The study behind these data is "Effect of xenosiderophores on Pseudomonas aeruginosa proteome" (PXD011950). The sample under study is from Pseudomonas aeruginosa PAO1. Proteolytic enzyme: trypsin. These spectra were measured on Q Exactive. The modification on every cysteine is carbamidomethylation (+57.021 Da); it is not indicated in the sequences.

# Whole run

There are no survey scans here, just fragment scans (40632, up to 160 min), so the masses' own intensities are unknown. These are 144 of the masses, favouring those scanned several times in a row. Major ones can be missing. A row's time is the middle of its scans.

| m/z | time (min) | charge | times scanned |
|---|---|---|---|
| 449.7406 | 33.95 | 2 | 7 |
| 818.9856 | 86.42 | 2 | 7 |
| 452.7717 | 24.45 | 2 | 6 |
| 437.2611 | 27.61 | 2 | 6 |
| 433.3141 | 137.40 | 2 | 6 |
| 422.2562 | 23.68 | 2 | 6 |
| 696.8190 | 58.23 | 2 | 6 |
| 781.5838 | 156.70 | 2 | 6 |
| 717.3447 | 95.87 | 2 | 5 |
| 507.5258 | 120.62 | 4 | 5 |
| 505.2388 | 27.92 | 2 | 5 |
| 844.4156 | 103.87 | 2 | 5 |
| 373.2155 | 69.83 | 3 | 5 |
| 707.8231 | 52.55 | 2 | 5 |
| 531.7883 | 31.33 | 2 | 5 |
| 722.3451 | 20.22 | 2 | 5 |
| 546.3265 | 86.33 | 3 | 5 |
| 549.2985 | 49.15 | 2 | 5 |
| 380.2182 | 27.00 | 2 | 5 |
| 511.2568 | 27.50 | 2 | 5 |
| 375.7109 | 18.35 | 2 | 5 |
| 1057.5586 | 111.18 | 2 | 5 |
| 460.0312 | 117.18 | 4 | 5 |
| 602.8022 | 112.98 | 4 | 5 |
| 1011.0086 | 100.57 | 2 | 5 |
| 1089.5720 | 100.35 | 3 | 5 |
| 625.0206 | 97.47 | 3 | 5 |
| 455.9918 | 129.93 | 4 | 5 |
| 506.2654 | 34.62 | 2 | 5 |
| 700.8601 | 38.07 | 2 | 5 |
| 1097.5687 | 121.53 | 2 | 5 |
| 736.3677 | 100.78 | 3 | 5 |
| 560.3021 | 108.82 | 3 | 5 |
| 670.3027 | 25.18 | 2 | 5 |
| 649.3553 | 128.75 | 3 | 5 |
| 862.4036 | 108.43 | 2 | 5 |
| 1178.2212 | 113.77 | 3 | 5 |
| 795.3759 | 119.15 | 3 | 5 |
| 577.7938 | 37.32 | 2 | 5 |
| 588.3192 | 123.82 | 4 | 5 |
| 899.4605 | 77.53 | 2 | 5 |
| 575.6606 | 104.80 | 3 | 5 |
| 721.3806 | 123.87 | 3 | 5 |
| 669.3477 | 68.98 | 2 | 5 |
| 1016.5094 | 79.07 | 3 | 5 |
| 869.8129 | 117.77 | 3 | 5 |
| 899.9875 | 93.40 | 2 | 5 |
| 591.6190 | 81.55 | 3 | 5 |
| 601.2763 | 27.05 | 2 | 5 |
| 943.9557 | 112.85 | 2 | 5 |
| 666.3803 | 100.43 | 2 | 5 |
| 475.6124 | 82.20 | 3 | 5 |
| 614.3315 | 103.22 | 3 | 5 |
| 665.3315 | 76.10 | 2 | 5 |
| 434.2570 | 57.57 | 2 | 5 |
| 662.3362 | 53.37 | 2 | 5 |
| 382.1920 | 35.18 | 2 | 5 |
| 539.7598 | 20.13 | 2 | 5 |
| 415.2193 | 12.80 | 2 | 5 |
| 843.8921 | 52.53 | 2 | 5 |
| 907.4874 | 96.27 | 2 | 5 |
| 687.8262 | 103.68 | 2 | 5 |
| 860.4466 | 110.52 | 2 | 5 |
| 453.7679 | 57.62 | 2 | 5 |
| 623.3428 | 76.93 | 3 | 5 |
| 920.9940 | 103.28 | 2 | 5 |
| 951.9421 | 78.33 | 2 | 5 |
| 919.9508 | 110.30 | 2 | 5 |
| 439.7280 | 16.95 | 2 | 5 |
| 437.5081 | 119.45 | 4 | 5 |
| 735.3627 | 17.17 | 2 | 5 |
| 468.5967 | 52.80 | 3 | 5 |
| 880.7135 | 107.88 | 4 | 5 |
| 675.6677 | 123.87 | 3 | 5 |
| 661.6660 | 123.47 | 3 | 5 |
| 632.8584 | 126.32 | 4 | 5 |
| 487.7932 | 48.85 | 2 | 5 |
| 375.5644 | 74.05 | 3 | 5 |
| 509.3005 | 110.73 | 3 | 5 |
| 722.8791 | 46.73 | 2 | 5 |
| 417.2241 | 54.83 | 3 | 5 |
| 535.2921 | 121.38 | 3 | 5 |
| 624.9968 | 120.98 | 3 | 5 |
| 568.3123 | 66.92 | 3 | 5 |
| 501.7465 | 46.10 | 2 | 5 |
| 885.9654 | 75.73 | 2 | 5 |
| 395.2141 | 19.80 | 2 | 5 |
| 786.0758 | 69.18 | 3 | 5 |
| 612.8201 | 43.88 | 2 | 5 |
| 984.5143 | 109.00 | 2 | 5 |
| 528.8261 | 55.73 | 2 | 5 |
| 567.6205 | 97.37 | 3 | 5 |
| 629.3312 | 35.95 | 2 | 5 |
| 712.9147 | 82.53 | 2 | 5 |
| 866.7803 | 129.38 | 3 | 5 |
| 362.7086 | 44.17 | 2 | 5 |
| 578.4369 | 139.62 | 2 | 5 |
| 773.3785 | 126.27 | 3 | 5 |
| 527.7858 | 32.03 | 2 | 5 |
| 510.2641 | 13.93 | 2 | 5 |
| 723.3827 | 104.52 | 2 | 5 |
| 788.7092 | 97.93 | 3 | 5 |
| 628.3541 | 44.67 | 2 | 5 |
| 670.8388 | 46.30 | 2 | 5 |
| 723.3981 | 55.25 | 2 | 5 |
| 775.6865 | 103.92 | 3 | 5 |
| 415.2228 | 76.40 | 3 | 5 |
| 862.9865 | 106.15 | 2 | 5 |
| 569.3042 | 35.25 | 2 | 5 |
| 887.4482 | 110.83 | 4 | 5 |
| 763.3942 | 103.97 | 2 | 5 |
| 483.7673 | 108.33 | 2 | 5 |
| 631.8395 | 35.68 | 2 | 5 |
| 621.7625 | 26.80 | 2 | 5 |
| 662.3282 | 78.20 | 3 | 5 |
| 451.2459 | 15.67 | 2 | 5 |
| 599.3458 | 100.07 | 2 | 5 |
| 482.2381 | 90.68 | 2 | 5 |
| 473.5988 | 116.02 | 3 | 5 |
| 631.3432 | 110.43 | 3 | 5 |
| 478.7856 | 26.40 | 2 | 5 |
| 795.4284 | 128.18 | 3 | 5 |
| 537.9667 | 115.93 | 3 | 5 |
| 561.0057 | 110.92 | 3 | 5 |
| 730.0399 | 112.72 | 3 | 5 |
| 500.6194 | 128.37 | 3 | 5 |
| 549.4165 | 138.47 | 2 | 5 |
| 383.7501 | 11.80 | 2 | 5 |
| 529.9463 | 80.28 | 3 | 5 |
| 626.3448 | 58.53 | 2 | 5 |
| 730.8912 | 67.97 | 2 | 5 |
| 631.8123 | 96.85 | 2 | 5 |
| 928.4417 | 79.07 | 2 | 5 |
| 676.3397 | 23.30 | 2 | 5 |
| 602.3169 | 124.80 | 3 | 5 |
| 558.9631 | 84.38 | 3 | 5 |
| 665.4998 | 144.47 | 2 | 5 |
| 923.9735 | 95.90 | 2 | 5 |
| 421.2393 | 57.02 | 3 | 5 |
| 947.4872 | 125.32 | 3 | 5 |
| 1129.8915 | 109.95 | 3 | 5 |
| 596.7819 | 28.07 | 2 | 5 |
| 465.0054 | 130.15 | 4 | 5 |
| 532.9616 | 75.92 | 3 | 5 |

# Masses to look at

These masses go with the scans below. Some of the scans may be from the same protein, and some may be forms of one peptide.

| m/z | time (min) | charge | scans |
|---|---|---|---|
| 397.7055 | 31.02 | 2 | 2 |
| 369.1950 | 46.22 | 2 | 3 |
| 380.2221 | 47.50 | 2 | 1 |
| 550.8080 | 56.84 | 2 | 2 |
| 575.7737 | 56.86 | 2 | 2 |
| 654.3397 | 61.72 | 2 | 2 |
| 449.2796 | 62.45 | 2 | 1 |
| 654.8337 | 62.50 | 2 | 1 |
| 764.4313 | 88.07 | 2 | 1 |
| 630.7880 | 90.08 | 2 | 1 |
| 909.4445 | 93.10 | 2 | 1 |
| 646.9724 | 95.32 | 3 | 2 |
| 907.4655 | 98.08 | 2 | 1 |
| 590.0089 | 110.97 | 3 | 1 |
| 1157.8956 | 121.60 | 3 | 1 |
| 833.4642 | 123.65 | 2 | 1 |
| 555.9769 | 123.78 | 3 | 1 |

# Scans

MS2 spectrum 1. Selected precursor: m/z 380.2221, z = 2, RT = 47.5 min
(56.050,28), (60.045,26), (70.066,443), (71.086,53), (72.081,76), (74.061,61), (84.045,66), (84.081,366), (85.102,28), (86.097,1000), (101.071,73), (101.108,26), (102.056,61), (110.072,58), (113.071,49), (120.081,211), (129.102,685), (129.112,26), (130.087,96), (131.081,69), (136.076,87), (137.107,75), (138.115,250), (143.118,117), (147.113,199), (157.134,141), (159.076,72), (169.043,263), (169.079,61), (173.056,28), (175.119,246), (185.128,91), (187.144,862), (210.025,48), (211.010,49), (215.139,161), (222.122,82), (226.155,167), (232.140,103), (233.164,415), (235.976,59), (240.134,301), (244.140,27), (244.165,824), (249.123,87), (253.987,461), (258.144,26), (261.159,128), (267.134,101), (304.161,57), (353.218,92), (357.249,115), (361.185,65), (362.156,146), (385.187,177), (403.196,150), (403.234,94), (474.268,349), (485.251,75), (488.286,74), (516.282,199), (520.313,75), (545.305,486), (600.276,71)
Rank 1: TLALEGR (0.99)
Peak assignments: 175.119 = y(1), 232.140 = y(2), 361.185 = y(3), 474.268 = y(4), 545.305 = y(5), 215.139 = b(2), 74.061 = a(1), 187.144 = a(2), 84.045 = Imm-E-H2O, 86.097 = Imm-L/I, 102.056 = Imm-E, 129.112 = Imm-R

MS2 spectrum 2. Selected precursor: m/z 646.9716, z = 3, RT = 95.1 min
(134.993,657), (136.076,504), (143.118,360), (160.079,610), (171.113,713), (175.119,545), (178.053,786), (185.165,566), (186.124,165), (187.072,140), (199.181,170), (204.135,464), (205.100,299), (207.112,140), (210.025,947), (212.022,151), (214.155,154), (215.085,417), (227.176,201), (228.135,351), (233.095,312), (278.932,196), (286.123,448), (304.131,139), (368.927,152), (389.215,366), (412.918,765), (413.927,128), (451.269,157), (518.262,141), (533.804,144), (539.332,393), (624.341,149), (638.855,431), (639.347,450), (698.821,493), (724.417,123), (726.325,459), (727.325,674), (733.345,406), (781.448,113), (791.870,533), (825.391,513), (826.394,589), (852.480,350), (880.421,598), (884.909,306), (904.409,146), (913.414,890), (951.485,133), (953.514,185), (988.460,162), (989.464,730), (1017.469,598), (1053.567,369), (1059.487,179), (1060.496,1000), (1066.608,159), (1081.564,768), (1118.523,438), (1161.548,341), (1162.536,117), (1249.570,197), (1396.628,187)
Rank 1: LGGESVFMTHFTNEGQGK (0.99)
Peak assignments: 204.135 = y(2), 389.215 = y(4), 518.262 = y(5), 733.345 = y(7), 880.421 = y(8), 1017.469 = y(9), 1118.523 = y(10), 1249.570 = y(11), 1396.628 = y(12), 698.821 = y(12)^2, 791.870 = y(14)^2, 884.909 = y(16)^2, 913.414 = y(17)^2, 171.113 = b(2), 228.135 = b(3), 1059.487 = b(10), 186.124 = y(2)-H2O, 904.409 = b(9)-H2O, 143.118 = a(2)

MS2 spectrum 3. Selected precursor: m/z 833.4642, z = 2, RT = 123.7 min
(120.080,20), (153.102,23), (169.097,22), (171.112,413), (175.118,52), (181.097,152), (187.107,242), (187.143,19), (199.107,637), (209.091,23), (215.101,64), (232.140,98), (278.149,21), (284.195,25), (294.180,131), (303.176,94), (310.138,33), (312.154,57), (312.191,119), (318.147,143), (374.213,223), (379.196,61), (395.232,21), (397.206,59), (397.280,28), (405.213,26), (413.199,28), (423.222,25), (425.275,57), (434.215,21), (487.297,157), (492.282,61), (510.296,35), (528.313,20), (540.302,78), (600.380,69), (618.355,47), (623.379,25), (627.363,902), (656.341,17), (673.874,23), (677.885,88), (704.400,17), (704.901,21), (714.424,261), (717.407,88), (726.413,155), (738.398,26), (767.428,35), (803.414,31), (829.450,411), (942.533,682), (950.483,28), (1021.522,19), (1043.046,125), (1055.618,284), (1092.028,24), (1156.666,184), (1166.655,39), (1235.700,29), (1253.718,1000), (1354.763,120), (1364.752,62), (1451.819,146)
Rank 1: DVPTPTILDNLIAAGR (0.99)
Peak assignments: 175.118 = y(1), 232.140 = y(2), 303.176 = y(3), 374.213 = y(4), 487.297 = y(5), 600.380 = y(6), 714.424 = y(7), 829.450 = y(8), 942.533 = y(9), 1055.618 = y(10), 528.313 = y(10)^2, 1156.666 = y(11), 1253.718 = y(12), 627.363 = y(12)^2, 1354.763 = y(13), 677.885 = y(13)^2, 1451.819 = y(14), 726.413 = y(14)^2, 215.101 = b(2), 312.154 = b(3), 413.199 = b(4), 1235.700 = y(12)-H2O, 618.355 = y(12)-H2O^2, 717.407 = y(14)-H2O^2, 767.428 = y(15)-NH3^2, 187.107 = a(2), 171.112 = int(PT-CO), 181.097 = int(PT-H2O), 199.107 = int(PT), 294.180 = int(PTI-H2O), 312.191 = int(PTI), 397.206 = int(PTPT), 425.275 = int(PTIL), 540.302 = int(PTILD), 623.379 = int(PTPTIL)

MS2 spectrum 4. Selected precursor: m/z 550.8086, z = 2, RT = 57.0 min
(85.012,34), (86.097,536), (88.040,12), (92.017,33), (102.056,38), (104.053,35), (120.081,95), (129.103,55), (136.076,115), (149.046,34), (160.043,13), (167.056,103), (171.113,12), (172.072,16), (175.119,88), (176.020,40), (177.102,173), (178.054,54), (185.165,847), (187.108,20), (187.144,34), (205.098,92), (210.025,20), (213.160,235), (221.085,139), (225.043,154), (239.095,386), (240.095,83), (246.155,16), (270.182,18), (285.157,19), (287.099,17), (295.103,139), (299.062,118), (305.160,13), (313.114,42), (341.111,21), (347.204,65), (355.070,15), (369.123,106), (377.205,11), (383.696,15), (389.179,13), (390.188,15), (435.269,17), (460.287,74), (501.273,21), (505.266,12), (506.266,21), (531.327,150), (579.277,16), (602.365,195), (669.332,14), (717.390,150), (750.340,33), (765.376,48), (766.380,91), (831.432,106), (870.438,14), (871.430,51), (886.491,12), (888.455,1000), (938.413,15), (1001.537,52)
Rank 1: VIGNDAALTAR (0.99)
Peak assignments: 175.119 = y(1), 246.155 = y(2), 347.204 = y(3), 460.287 = y(4), 531.327 = y(5), 602.365 = y(6), 717.390 = y(7), 831.432 = y(8), 888.455 = y(9), 1001.537 = y(10), 501.273 = y(10)^2, 213.160 = b(2), 270.182 = b(3), 870.438 = y(9)-H2O, 871.430 = y(9)-NH3, 185.165 = a(2), 171.113 = int(IG), 172.072 = int(GN), 285.157 = int(IGN), 287.099 = int(GND), 86.097 = Imm-L/I, 88.040 = Imm-D

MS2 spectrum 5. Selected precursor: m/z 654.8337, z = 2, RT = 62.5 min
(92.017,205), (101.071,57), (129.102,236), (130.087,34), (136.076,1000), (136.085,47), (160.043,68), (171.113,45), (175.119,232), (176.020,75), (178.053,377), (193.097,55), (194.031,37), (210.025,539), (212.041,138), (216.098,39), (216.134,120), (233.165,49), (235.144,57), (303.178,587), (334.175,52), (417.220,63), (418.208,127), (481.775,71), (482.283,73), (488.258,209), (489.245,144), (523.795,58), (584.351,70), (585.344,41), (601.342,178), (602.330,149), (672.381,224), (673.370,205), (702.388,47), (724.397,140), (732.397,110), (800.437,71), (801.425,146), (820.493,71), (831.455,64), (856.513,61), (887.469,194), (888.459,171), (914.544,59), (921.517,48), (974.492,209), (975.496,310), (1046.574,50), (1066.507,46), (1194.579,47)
Rank 1: LGYSSQALAN(deam)QR (0.70); else LGYSSQALANQR picked at isotope +1 (0.15); else LGYSSQ(deam)ALANQR (0.10)
Peak assignments, assuming the first: 175.119 = y(1), 303.178 = y(2), 418.208 = y(3), 489.245 = y(4), 602.330 = y(5), 673.370 = y(6), 801.425 = y(7), 888.459 = y(8), 975.496 = y(9), 488.258 = y(9)^2, 171.113 = b(2), 334.175 = b(3), 216.098 = int(SQ), 101.071 = Imm-Q, 136.076 = Imm-Y

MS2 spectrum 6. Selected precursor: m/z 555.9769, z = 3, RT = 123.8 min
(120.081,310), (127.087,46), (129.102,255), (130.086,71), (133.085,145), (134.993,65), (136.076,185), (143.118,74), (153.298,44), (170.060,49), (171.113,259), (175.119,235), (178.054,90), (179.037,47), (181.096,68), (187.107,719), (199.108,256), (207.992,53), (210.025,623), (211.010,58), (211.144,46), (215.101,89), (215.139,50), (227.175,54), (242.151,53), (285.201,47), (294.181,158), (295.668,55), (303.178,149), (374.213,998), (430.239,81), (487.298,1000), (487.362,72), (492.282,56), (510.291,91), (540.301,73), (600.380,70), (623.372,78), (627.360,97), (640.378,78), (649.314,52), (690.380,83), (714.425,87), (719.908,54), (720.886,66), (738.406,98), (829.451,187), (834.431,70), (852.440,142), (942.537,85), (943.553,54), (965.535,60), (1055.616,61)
Same neutral mass as scan 3, in a different charge state and at about the same time. Shared peaks include that scan's y(4), y(5), y(6), y(7), y(8), y(9), y(10) and y(12)^2.
Rank 1: DVPTPTILDNLIAAGR (0.99)
Peak assignments: 175.119 = y(1), 303.178 = y(3), 374.213 = y(4), 487.298 = y(5), 600.380 = y(6), 714.425 = y(7), 829.451 = y(8), 942.537 = y(9), 1055.616 = y(10), 627.360 = y(12)^2, 215.101 = b(2), 187.107 = a(2), 171.113 = int(PT-CO), 181.096 = int(PT-H2O), 199.108 = int(PT), 215.139 = int(TI), 227.175 = int(IL), 510.291 = int(PTPTI), 540.301 = int(PTILD), 623.372 = int(PTPTIL)

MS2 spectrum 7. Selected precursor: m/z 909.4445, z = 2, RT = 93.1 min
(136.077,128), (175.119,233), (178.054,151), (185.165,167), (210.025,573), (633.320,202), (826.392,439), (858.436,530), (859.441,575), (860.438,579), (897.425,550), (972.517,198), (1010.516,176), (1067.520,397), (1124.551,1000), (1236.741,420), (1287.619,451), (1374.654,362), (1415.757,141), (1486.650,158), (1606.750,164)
Rank 1: VLSGSSYGGLASGCIAYR (0.90)
Peak assignments: 175.119 = y(1), 826.392 = y(7), 897.425 = y(8), 1010.516 = y(9), 1067.520 = y(10), 1124.551 = y(11), 1287.619 = y(12), 1374.654 = y(13), 185.165 = a(2), 136.077 = Imm-Y

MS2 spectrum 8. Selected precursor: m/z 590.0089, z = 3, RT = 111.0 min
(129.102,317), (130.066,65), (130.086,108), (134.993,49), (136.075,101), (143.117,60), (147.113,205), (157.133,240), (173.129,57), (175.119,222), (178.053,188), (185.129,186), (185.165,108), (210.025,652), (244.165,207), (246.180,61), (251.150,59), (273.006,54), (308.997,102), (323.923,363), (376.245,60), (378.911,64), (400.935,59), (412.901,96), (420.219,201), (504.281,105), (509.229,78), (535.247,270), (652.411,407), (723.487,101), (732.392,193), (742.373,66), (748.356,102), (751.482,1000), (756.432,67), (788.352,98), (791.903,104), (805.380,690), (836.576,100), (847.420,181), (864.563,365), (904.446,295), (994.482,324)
Rank 1: IRPTLAVIVGNVDASSR (0.99)
Peak assignments: 175.119 = y(1), 420.219 = y(4), 535.247 = y(5), 748.356 = y(7), 805.380 = y(8), 904.446 = y(9), 652.411 = b(6), 751.482 = b(7), 376.245 = b(7)^2, 864.563 = b(8), 788.352 = y(8)-NH3, 723.487 = a(7), 836.576 = a(8), 157.133 = int(LA-CO), 185.129 = int(LA)

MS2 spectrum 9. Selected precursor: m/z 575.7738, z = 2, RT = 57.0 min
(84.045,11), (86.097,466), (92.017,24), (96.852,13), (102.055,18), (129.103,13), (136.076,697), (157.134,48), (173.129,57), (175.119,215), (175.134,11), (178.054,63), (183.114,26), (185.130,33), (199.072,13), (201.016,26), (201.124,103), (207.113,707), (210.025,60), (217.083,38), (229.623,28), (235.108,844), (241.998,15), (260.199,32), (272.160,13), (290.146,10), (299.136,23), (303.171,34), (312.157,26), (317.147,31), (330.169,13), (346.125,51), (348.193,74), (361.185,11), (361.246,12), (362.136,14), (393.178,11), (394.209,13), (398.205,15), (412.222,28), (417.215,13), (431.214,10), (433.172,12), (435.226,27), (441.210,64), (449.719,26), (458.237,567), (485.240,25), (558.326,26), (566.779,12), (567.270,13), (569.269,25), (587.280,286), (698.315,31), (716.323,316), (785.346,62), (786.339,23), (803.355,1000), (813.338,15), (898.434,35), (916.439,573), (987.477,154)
Rank 1: YALSEEPADR (0.99)
Peak assignments: 175.119 = y(1), 290.146 = y(2), 361.185 = y(3), 458.237 = y(4), 587.280 = y(5), 716.323 = y(6), 803.355 = y(7), 916.439 = y(8), 987.477 = y(9), 235.108 = b(2), 348.193 = b(3), 435.226 = b(4), 441.210 = y(4)-NH3, 569.269 = y(5)-H2O, 698.315 = y(6)-H2O, 785.346 = y(7)-H2O, 393.178 = y(7)-H2O^2, 898.434 = y(8)-H2O, 449.719 = y(8)-H2O^2, 485.240 = y(9)-H2O^2, 417.215 = b(4)-H2O, 207.113 = a(2), 157.134 = int(AL-CO), 173.129 = int(LS-CO), 183.114 = int(LS-H2O), 185.130 = int(AL), 199.072 = int(SE-H2O), 201.124 = int(LS), 217.083 = int(SE), 272.160 = int(ALS), 312.157 = int(LSE-H2O), 330.169 = int(LSE), 346.125 = int(SEE), 84.045 = Imm-E-H2O, 86.097 = Imm-L/I, 102.055 = Imm-E, 136.076 = Imm-Y

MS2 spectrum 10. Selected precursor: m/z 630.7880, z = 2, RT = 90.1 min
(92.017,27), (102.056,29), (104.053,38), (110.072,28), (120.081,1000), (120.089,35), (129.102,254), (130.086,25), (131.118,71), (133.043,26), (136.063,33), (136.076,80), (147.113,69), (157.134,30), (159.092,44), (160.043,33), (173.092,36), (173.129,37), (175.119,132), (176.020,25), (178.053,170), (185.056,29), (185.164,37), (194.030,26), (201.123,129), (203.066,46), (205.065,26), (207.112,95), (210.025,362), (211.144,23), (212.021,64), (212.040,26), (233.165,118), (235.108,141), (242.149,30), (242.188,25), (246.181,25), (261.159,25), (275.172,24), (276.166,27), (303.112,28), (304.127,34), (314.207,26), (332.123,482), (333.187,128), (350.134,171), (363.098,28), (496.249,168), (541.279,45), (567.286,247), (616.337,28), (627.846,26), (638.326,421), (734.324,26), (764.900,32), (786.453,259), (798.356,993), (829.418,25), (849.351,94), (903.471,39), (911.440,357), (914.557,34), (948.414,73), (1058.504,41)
Rank 1: DSFLCAAYGTR (0.99)
Peak assignments: 175.119 = y(1), 276.166 = y(2), 333.187 = y(3), 496.249 = y(4), 567.286 = y(5), 638.326 = y(6), 798.356 = y(7), 911.440 = y(8), 1058.504 = y(9), 203.066 = b(2), 350.134 = b(3), 185.056 = b(2)-H2O, 332.123 = b(3)-H2O, 207.112 = int(SF-CO), 233.165 = int(FL-CO), 235.108 = int(SF), 261.159 = int(FL), 303.112 = int(CAA), 120.081 = Imm-F, 133.043 = Imm-C(cam), 136.076 = Imm-Y

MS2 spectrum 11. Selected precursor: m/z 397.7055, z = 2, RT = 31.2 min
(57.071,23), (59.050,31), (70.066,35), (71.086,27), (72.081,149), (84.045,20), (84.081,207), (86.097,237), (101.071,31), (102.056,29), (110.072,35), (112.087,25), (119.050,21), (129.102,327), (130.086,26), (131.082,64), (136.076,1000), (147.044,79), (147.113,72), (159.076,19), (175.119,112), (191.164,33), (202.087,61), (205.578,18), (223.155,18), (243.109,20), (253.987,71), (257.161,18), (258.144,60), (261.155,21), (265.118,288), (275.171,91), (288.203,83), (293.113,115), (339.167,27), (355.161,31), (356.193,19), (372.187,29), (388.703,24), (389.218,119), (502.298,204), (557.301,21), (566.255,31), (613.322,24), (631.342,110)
Rank 1: unknown

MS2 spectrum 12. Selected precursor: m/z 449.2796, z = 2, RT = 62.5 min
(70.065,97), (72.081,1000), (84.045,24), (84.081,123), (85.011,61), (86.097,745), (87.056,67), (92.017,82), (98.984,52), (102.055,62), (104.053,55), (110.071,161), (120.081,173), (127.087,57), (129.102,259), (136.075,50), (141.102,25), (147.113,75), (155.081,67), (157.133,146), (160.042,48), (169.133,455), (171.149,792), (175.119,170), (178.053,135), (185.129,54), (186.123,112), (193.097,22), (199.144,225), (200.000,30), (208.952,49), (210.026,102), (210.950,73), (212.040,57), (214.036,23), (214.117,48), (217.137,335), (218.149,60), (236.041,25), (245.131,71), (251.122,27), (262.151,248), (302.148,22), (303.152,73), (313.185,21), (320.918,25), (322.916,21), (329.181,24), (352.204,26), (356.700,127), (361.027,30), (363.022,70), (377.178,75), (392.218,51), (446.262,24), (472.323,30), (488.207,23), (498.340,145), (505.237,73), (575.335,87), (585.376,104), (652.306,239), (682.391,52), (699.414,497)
Rank 1: VVNSPLLR (0.98)
Peak assignments: 175.119 = y(1), 498.340 = y(4), 585.376 = y(5), 699.414 = y(6), 199.144 = b(2), 313.185 = b(3), 682.391 = y(6)-NH3, 171.149 = a(2), 186.123 = int(VN-CO), 214.117 = int(VN), 70.065 = Imm-P, 72.081 = Imm-V, 86.097 = Imm-L/I, 87.056 = Imm-N

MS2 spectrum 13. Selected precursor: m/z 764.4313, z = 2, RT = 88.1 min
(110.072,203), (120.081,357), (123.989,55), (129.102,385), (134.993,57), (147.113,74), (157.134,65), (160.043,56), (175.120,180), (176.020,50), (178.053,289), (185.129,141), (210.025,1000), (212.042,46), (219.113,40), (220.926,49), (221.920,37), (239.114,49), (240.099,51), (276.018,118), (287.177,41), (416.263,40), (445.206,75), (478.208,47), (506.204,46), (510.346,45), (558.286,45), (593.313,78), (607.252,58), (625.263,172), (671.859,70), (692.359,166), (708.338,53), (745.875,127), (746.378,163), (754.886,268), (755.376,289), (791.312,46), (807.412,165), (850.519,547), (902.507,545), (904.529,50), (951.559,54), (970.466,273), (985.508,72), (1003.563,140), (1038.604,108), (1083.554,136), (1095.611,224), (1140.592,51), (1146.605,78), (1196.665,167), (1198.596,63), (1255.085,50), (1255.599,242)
Rank 1: IAFTGSTPVGSHILK (0.99)
Peak assignments: 147.113 = y(1), 510.346 = y(4), 850.519 = y(8), 951.559 = y(9), 1038.604 = y(10), 1095.611 = y(11), 1196.665 = y(12), 185.129 = b(2), 129.102 = y(1)-H2O, 157.134 = a(2), 110.072 = Imm-H, 120.081 = Imm-F

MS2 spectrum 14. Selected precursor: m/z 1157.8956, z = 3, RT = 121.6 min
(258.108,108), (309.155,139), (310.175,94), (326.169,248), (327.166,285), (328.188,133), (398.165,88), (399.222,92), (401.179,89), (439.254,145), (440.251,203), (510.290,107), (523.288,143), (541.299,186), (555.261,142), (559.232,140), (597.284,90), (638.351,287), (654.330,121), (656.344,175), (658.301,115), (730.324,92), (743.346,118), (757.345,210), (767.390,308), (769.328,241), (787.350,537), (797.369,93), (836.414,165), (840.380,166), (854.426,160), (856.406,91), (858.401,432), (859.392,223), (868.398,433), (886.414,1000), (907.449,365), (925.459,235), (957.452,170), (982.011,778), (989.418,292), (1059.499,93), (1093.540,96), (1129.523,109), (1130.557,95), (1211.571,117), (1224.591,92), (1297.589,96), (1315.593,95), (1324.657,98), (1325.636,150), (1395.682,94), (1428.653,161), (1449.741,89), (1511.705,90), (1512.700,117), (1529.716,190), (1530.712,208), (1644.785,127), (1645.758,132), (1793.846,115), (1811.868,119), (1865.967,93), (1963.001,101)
Rank 1: no reliable match

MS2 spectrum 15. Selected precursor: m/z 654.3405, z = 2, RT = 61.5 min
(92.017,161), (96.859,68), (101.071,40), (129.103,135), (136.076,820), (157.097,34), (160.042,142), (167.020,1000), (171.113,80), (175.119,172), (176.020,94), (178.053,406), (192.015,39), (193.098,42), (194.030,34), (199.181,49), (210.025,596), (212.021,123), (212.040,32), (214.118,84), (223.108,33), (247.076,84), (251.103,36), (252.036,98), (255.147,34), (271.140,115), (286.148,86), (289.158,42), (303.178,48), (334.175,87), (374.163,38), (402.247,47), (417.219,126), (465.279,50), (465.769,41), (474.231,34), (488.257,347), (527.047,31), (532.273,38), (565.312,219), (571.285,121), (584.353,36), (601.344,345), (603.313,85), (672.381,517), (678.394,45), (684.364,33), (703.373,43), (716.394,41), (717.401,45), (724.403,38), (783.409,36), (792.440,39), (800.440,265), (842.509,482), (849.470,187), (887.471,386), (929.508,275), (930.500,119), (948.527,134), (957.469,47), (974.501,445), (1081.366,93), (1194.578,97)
Rank 1: LGYSSQALANQR (0.99)
Peak assignments: 175.119 = y(1), 303.178 = y(2), 417.219 = y(3), 488.257 = y(4), 601.344 = y(5), 672.381 = y(6), 800.440 = y(7), 887.471 = y(8), 974.501 = y(9), 1194.578 = y(11), 171.113 = b(2), 334.175 = b(3), 286.148 = y(2)-NH3, 783.409 = y(7)-NH3, 957.469 = y(9)-NH3, 223.108 = int(YS-CO), 251.103 = int(YS), 101.071 = Imm-Q, 136.076 = Imm-Y

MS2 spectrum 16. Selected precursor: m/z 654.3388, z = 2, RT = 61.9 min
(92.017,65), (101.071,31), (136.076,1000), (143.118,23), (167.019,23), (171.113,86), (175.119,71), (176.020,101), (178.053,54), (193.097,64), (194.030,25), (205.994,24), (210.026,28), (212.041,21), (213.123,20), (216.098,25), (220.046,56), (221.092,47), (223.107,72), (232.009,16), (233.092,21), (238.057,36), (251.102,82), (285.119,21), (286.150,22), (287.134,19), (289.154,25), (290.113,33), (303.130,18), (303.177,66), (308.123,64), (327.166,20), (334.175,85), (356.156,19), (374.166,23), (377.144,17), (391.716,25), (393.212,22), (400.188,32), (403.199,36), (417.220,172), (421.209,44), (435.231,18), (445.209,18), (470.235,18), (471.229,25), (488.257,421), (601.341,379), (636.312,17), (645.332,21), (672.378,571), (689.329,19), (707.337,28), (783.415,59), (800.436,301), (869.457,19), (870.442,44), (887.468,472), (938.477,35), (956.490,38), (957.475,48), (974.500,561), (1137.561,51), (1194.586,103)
The same precursor as scan 15 and at about the same time. The peaks in common include scan 15's y(3), y(4), y(5), y(6), y(7), y(8), y(9) and y(11).
Rank 1: LGYSSQALANQR (0.99)
Peak assignments: 175.119 = y(1), 303.177 = y(2), 417.220 = y(3), 488.257 = y(4), 601.341 = y(5), 672.378 = y(6), 800.436 = y(7), 887.468 = y(8), 974.500 = y(9), 1137.561 = y(10), 1194.586 = y(11), 171.113 = b(2), 334.175 = b(3), 421.209 = b(4), 707.337 = b(7), 286.150 = y(2)-NH3, 471.229 = y(4)-NH3, 783.415 = y(7)-NH3, 869.457 = y(8)-H2O, 870.442 = y(8)-NH3, 435.231 = y(8)-H2O^2, 956.490 = y(9)-H2O, 957.475 = y(9)-NH3, 403.199 = b(4)-H2O, 689.329 = b(7)-H2O, 143.118 = a(2), 393.212 = a(4), 645.332 = precursor-H2O^2, 193.097 = int(GY-CO), 216.098 = int(SQ), 221.092 = int(GY), 223.107 = int(YS-CO), 233.092 = int(YS-H2O), 251.102 = int(YS), 285.119 = int(SSQ-H2O), 287.134 = int(SQA), 290.113 = int(GYS-H2O), 303.130 = int(SSQ), 308.123 = int(GYS), 374.166 = int(SSQA), 101.071 = Imm-Q, 136.076 = Imm-Y

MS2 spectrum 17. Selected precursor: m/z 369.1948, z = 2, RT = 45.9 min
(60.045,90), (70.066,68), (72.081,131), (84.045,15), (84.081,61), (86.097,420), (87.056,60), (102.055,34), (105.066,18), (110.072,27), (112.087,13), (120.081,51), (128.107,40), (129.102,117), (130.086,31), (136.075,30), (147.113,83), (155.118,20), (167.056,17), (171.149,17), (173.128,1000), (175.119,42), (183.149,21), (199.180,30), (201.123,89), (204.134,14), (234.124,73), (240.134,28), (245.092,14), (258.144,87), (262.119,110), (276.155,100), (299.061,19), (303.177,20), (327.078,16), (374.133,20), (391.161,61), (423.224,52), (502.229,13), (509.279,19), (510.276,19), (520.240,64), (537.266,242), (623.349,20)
Rank 1: TFAAAEK (0.40); else anything else (0.60)
Peak assignments: 147.113 = y(1), 276.155 = y(2), 129.102 = y(1)-H2O, 130.086 = y(1)-NH3, 258.144 = y(2)-H2O, 84.045 = Imm-E-H2O, 84.081 = Imm-K-NH3, 102.055 = Imm-E, 120.081 = Imm-F

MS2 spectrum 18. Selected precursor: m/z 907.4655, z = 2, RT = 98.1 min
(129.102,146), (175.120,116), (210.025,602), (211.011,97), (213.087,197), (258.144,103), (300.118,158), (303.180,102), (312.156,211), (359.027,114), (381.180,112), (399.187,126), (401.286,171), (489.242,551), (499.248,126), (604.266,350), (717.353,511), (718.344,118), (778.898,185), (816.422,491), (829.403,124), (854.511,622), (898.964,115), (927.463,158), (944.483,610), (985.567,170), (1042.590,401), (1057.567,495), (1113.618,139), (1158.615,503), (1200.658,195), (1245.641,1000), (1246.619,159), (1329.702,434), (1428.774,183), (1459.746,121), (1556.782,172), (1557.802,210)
Rank 1: VASPDVSTLQVLDGEQR (0.99)
Peak assignments: 175.120 = y(1), 303.180 = y(2), 489.242 = y(4), 604.266 = y(5), 717.353 = y(6), 816.422 = y(7), 944.483 = y(8), 1057.567 = y(9), 1158.615 = y(10), 1245.641 = y(11), 1459.746 = y(13), 1556.782 = y(14), 778.898 = y(14)^2, 258.144 = b(3), 927.463 = y(8)-NH3, 898.964 = precursor-NH3^2, 213.087 = int(PD), 300.118 = int(SPD), 312.156 = int(PDV), 399.187 = int(SPDV)
Probable co-eluting peptide: KQEVESAGPTTIGDLIR [z=2] - 401.286 = y(3), 829.403 = b(8), 985.567 = y(9), 1042.590 = y(10), 1200.658 = y(12), 1329.702 = y(13), 1428.774 = y(14)

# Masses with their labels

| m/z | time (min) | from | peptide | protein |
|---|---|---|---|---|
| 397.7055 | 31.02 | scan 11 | unknown | - |
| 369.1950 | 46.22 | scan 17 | TFAAAEK (only a guess) | eda, if the peptide is right |
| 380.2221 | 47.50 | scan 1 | TLALEGR | Probable short-chain dehydrogenase (Q9HYH8) |
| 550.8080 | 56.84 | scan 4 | VIGNDAALTAR | HDOD domain-containing protein (Q9I5H1) |
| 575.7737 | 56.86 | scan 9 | YALSEEPADR | fes |
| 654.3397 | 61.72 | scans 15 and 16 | LGYSSQALANQR | fes |
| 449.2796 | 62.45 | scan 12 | VVNSPLLR | HDOD domain-containing protein (Q9I5H1) |
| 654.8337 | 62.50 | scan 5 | LGYSSQALAN(deam)QR (modification uncertain) | fes |
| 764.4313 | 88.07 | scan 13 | IAFTGSTPVGSHILK | exaC |
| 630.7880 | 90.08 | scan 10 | DSFLCAAYGTR | TIGR00266 family protein (Q9HXU4) |
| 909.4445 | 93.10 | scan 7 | VLSGSSYGGLASGCIAYR | fes |
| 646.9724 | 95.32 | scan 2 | LGGESVFMTHFTNEGQGK | TIGR00266 family protein (Q9HXU4) |
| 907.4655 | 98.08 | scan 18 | VASPDVSTLQVLDGEQR | piuA |
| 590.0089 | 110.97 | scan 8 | IRPTLAVIVGNVDASSR | fes |
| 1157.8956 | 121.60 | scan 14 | unknown | - |
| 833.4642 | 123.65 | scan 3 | DVPTPTILDNLIAAGR | fes |
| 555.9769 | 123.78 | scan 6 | DVPTPTILDNLIAAGR | fes |

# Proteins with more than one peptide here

- Scans 2 and 10: 2 peptides of TIGR00266 family protein (PA3696, Q9HXU4). These scans cover residues 68-85 and 115-125 of its 248 residues.
- Scans 3, 5, 6, 7, 8, 9, 15 and 16: 5 peptides of Enterochelin esterase (fes, A0A5E5QUT1). These scans cover residues 296-307, 338-370 and 396-423 of its 526 residues.
- Scans 4 and 12: 2 peptides of HDOD domain-containing protein (PA0758, Q9I5H1). These scans cover residues 50-60 and 64-71 of its 278 residues.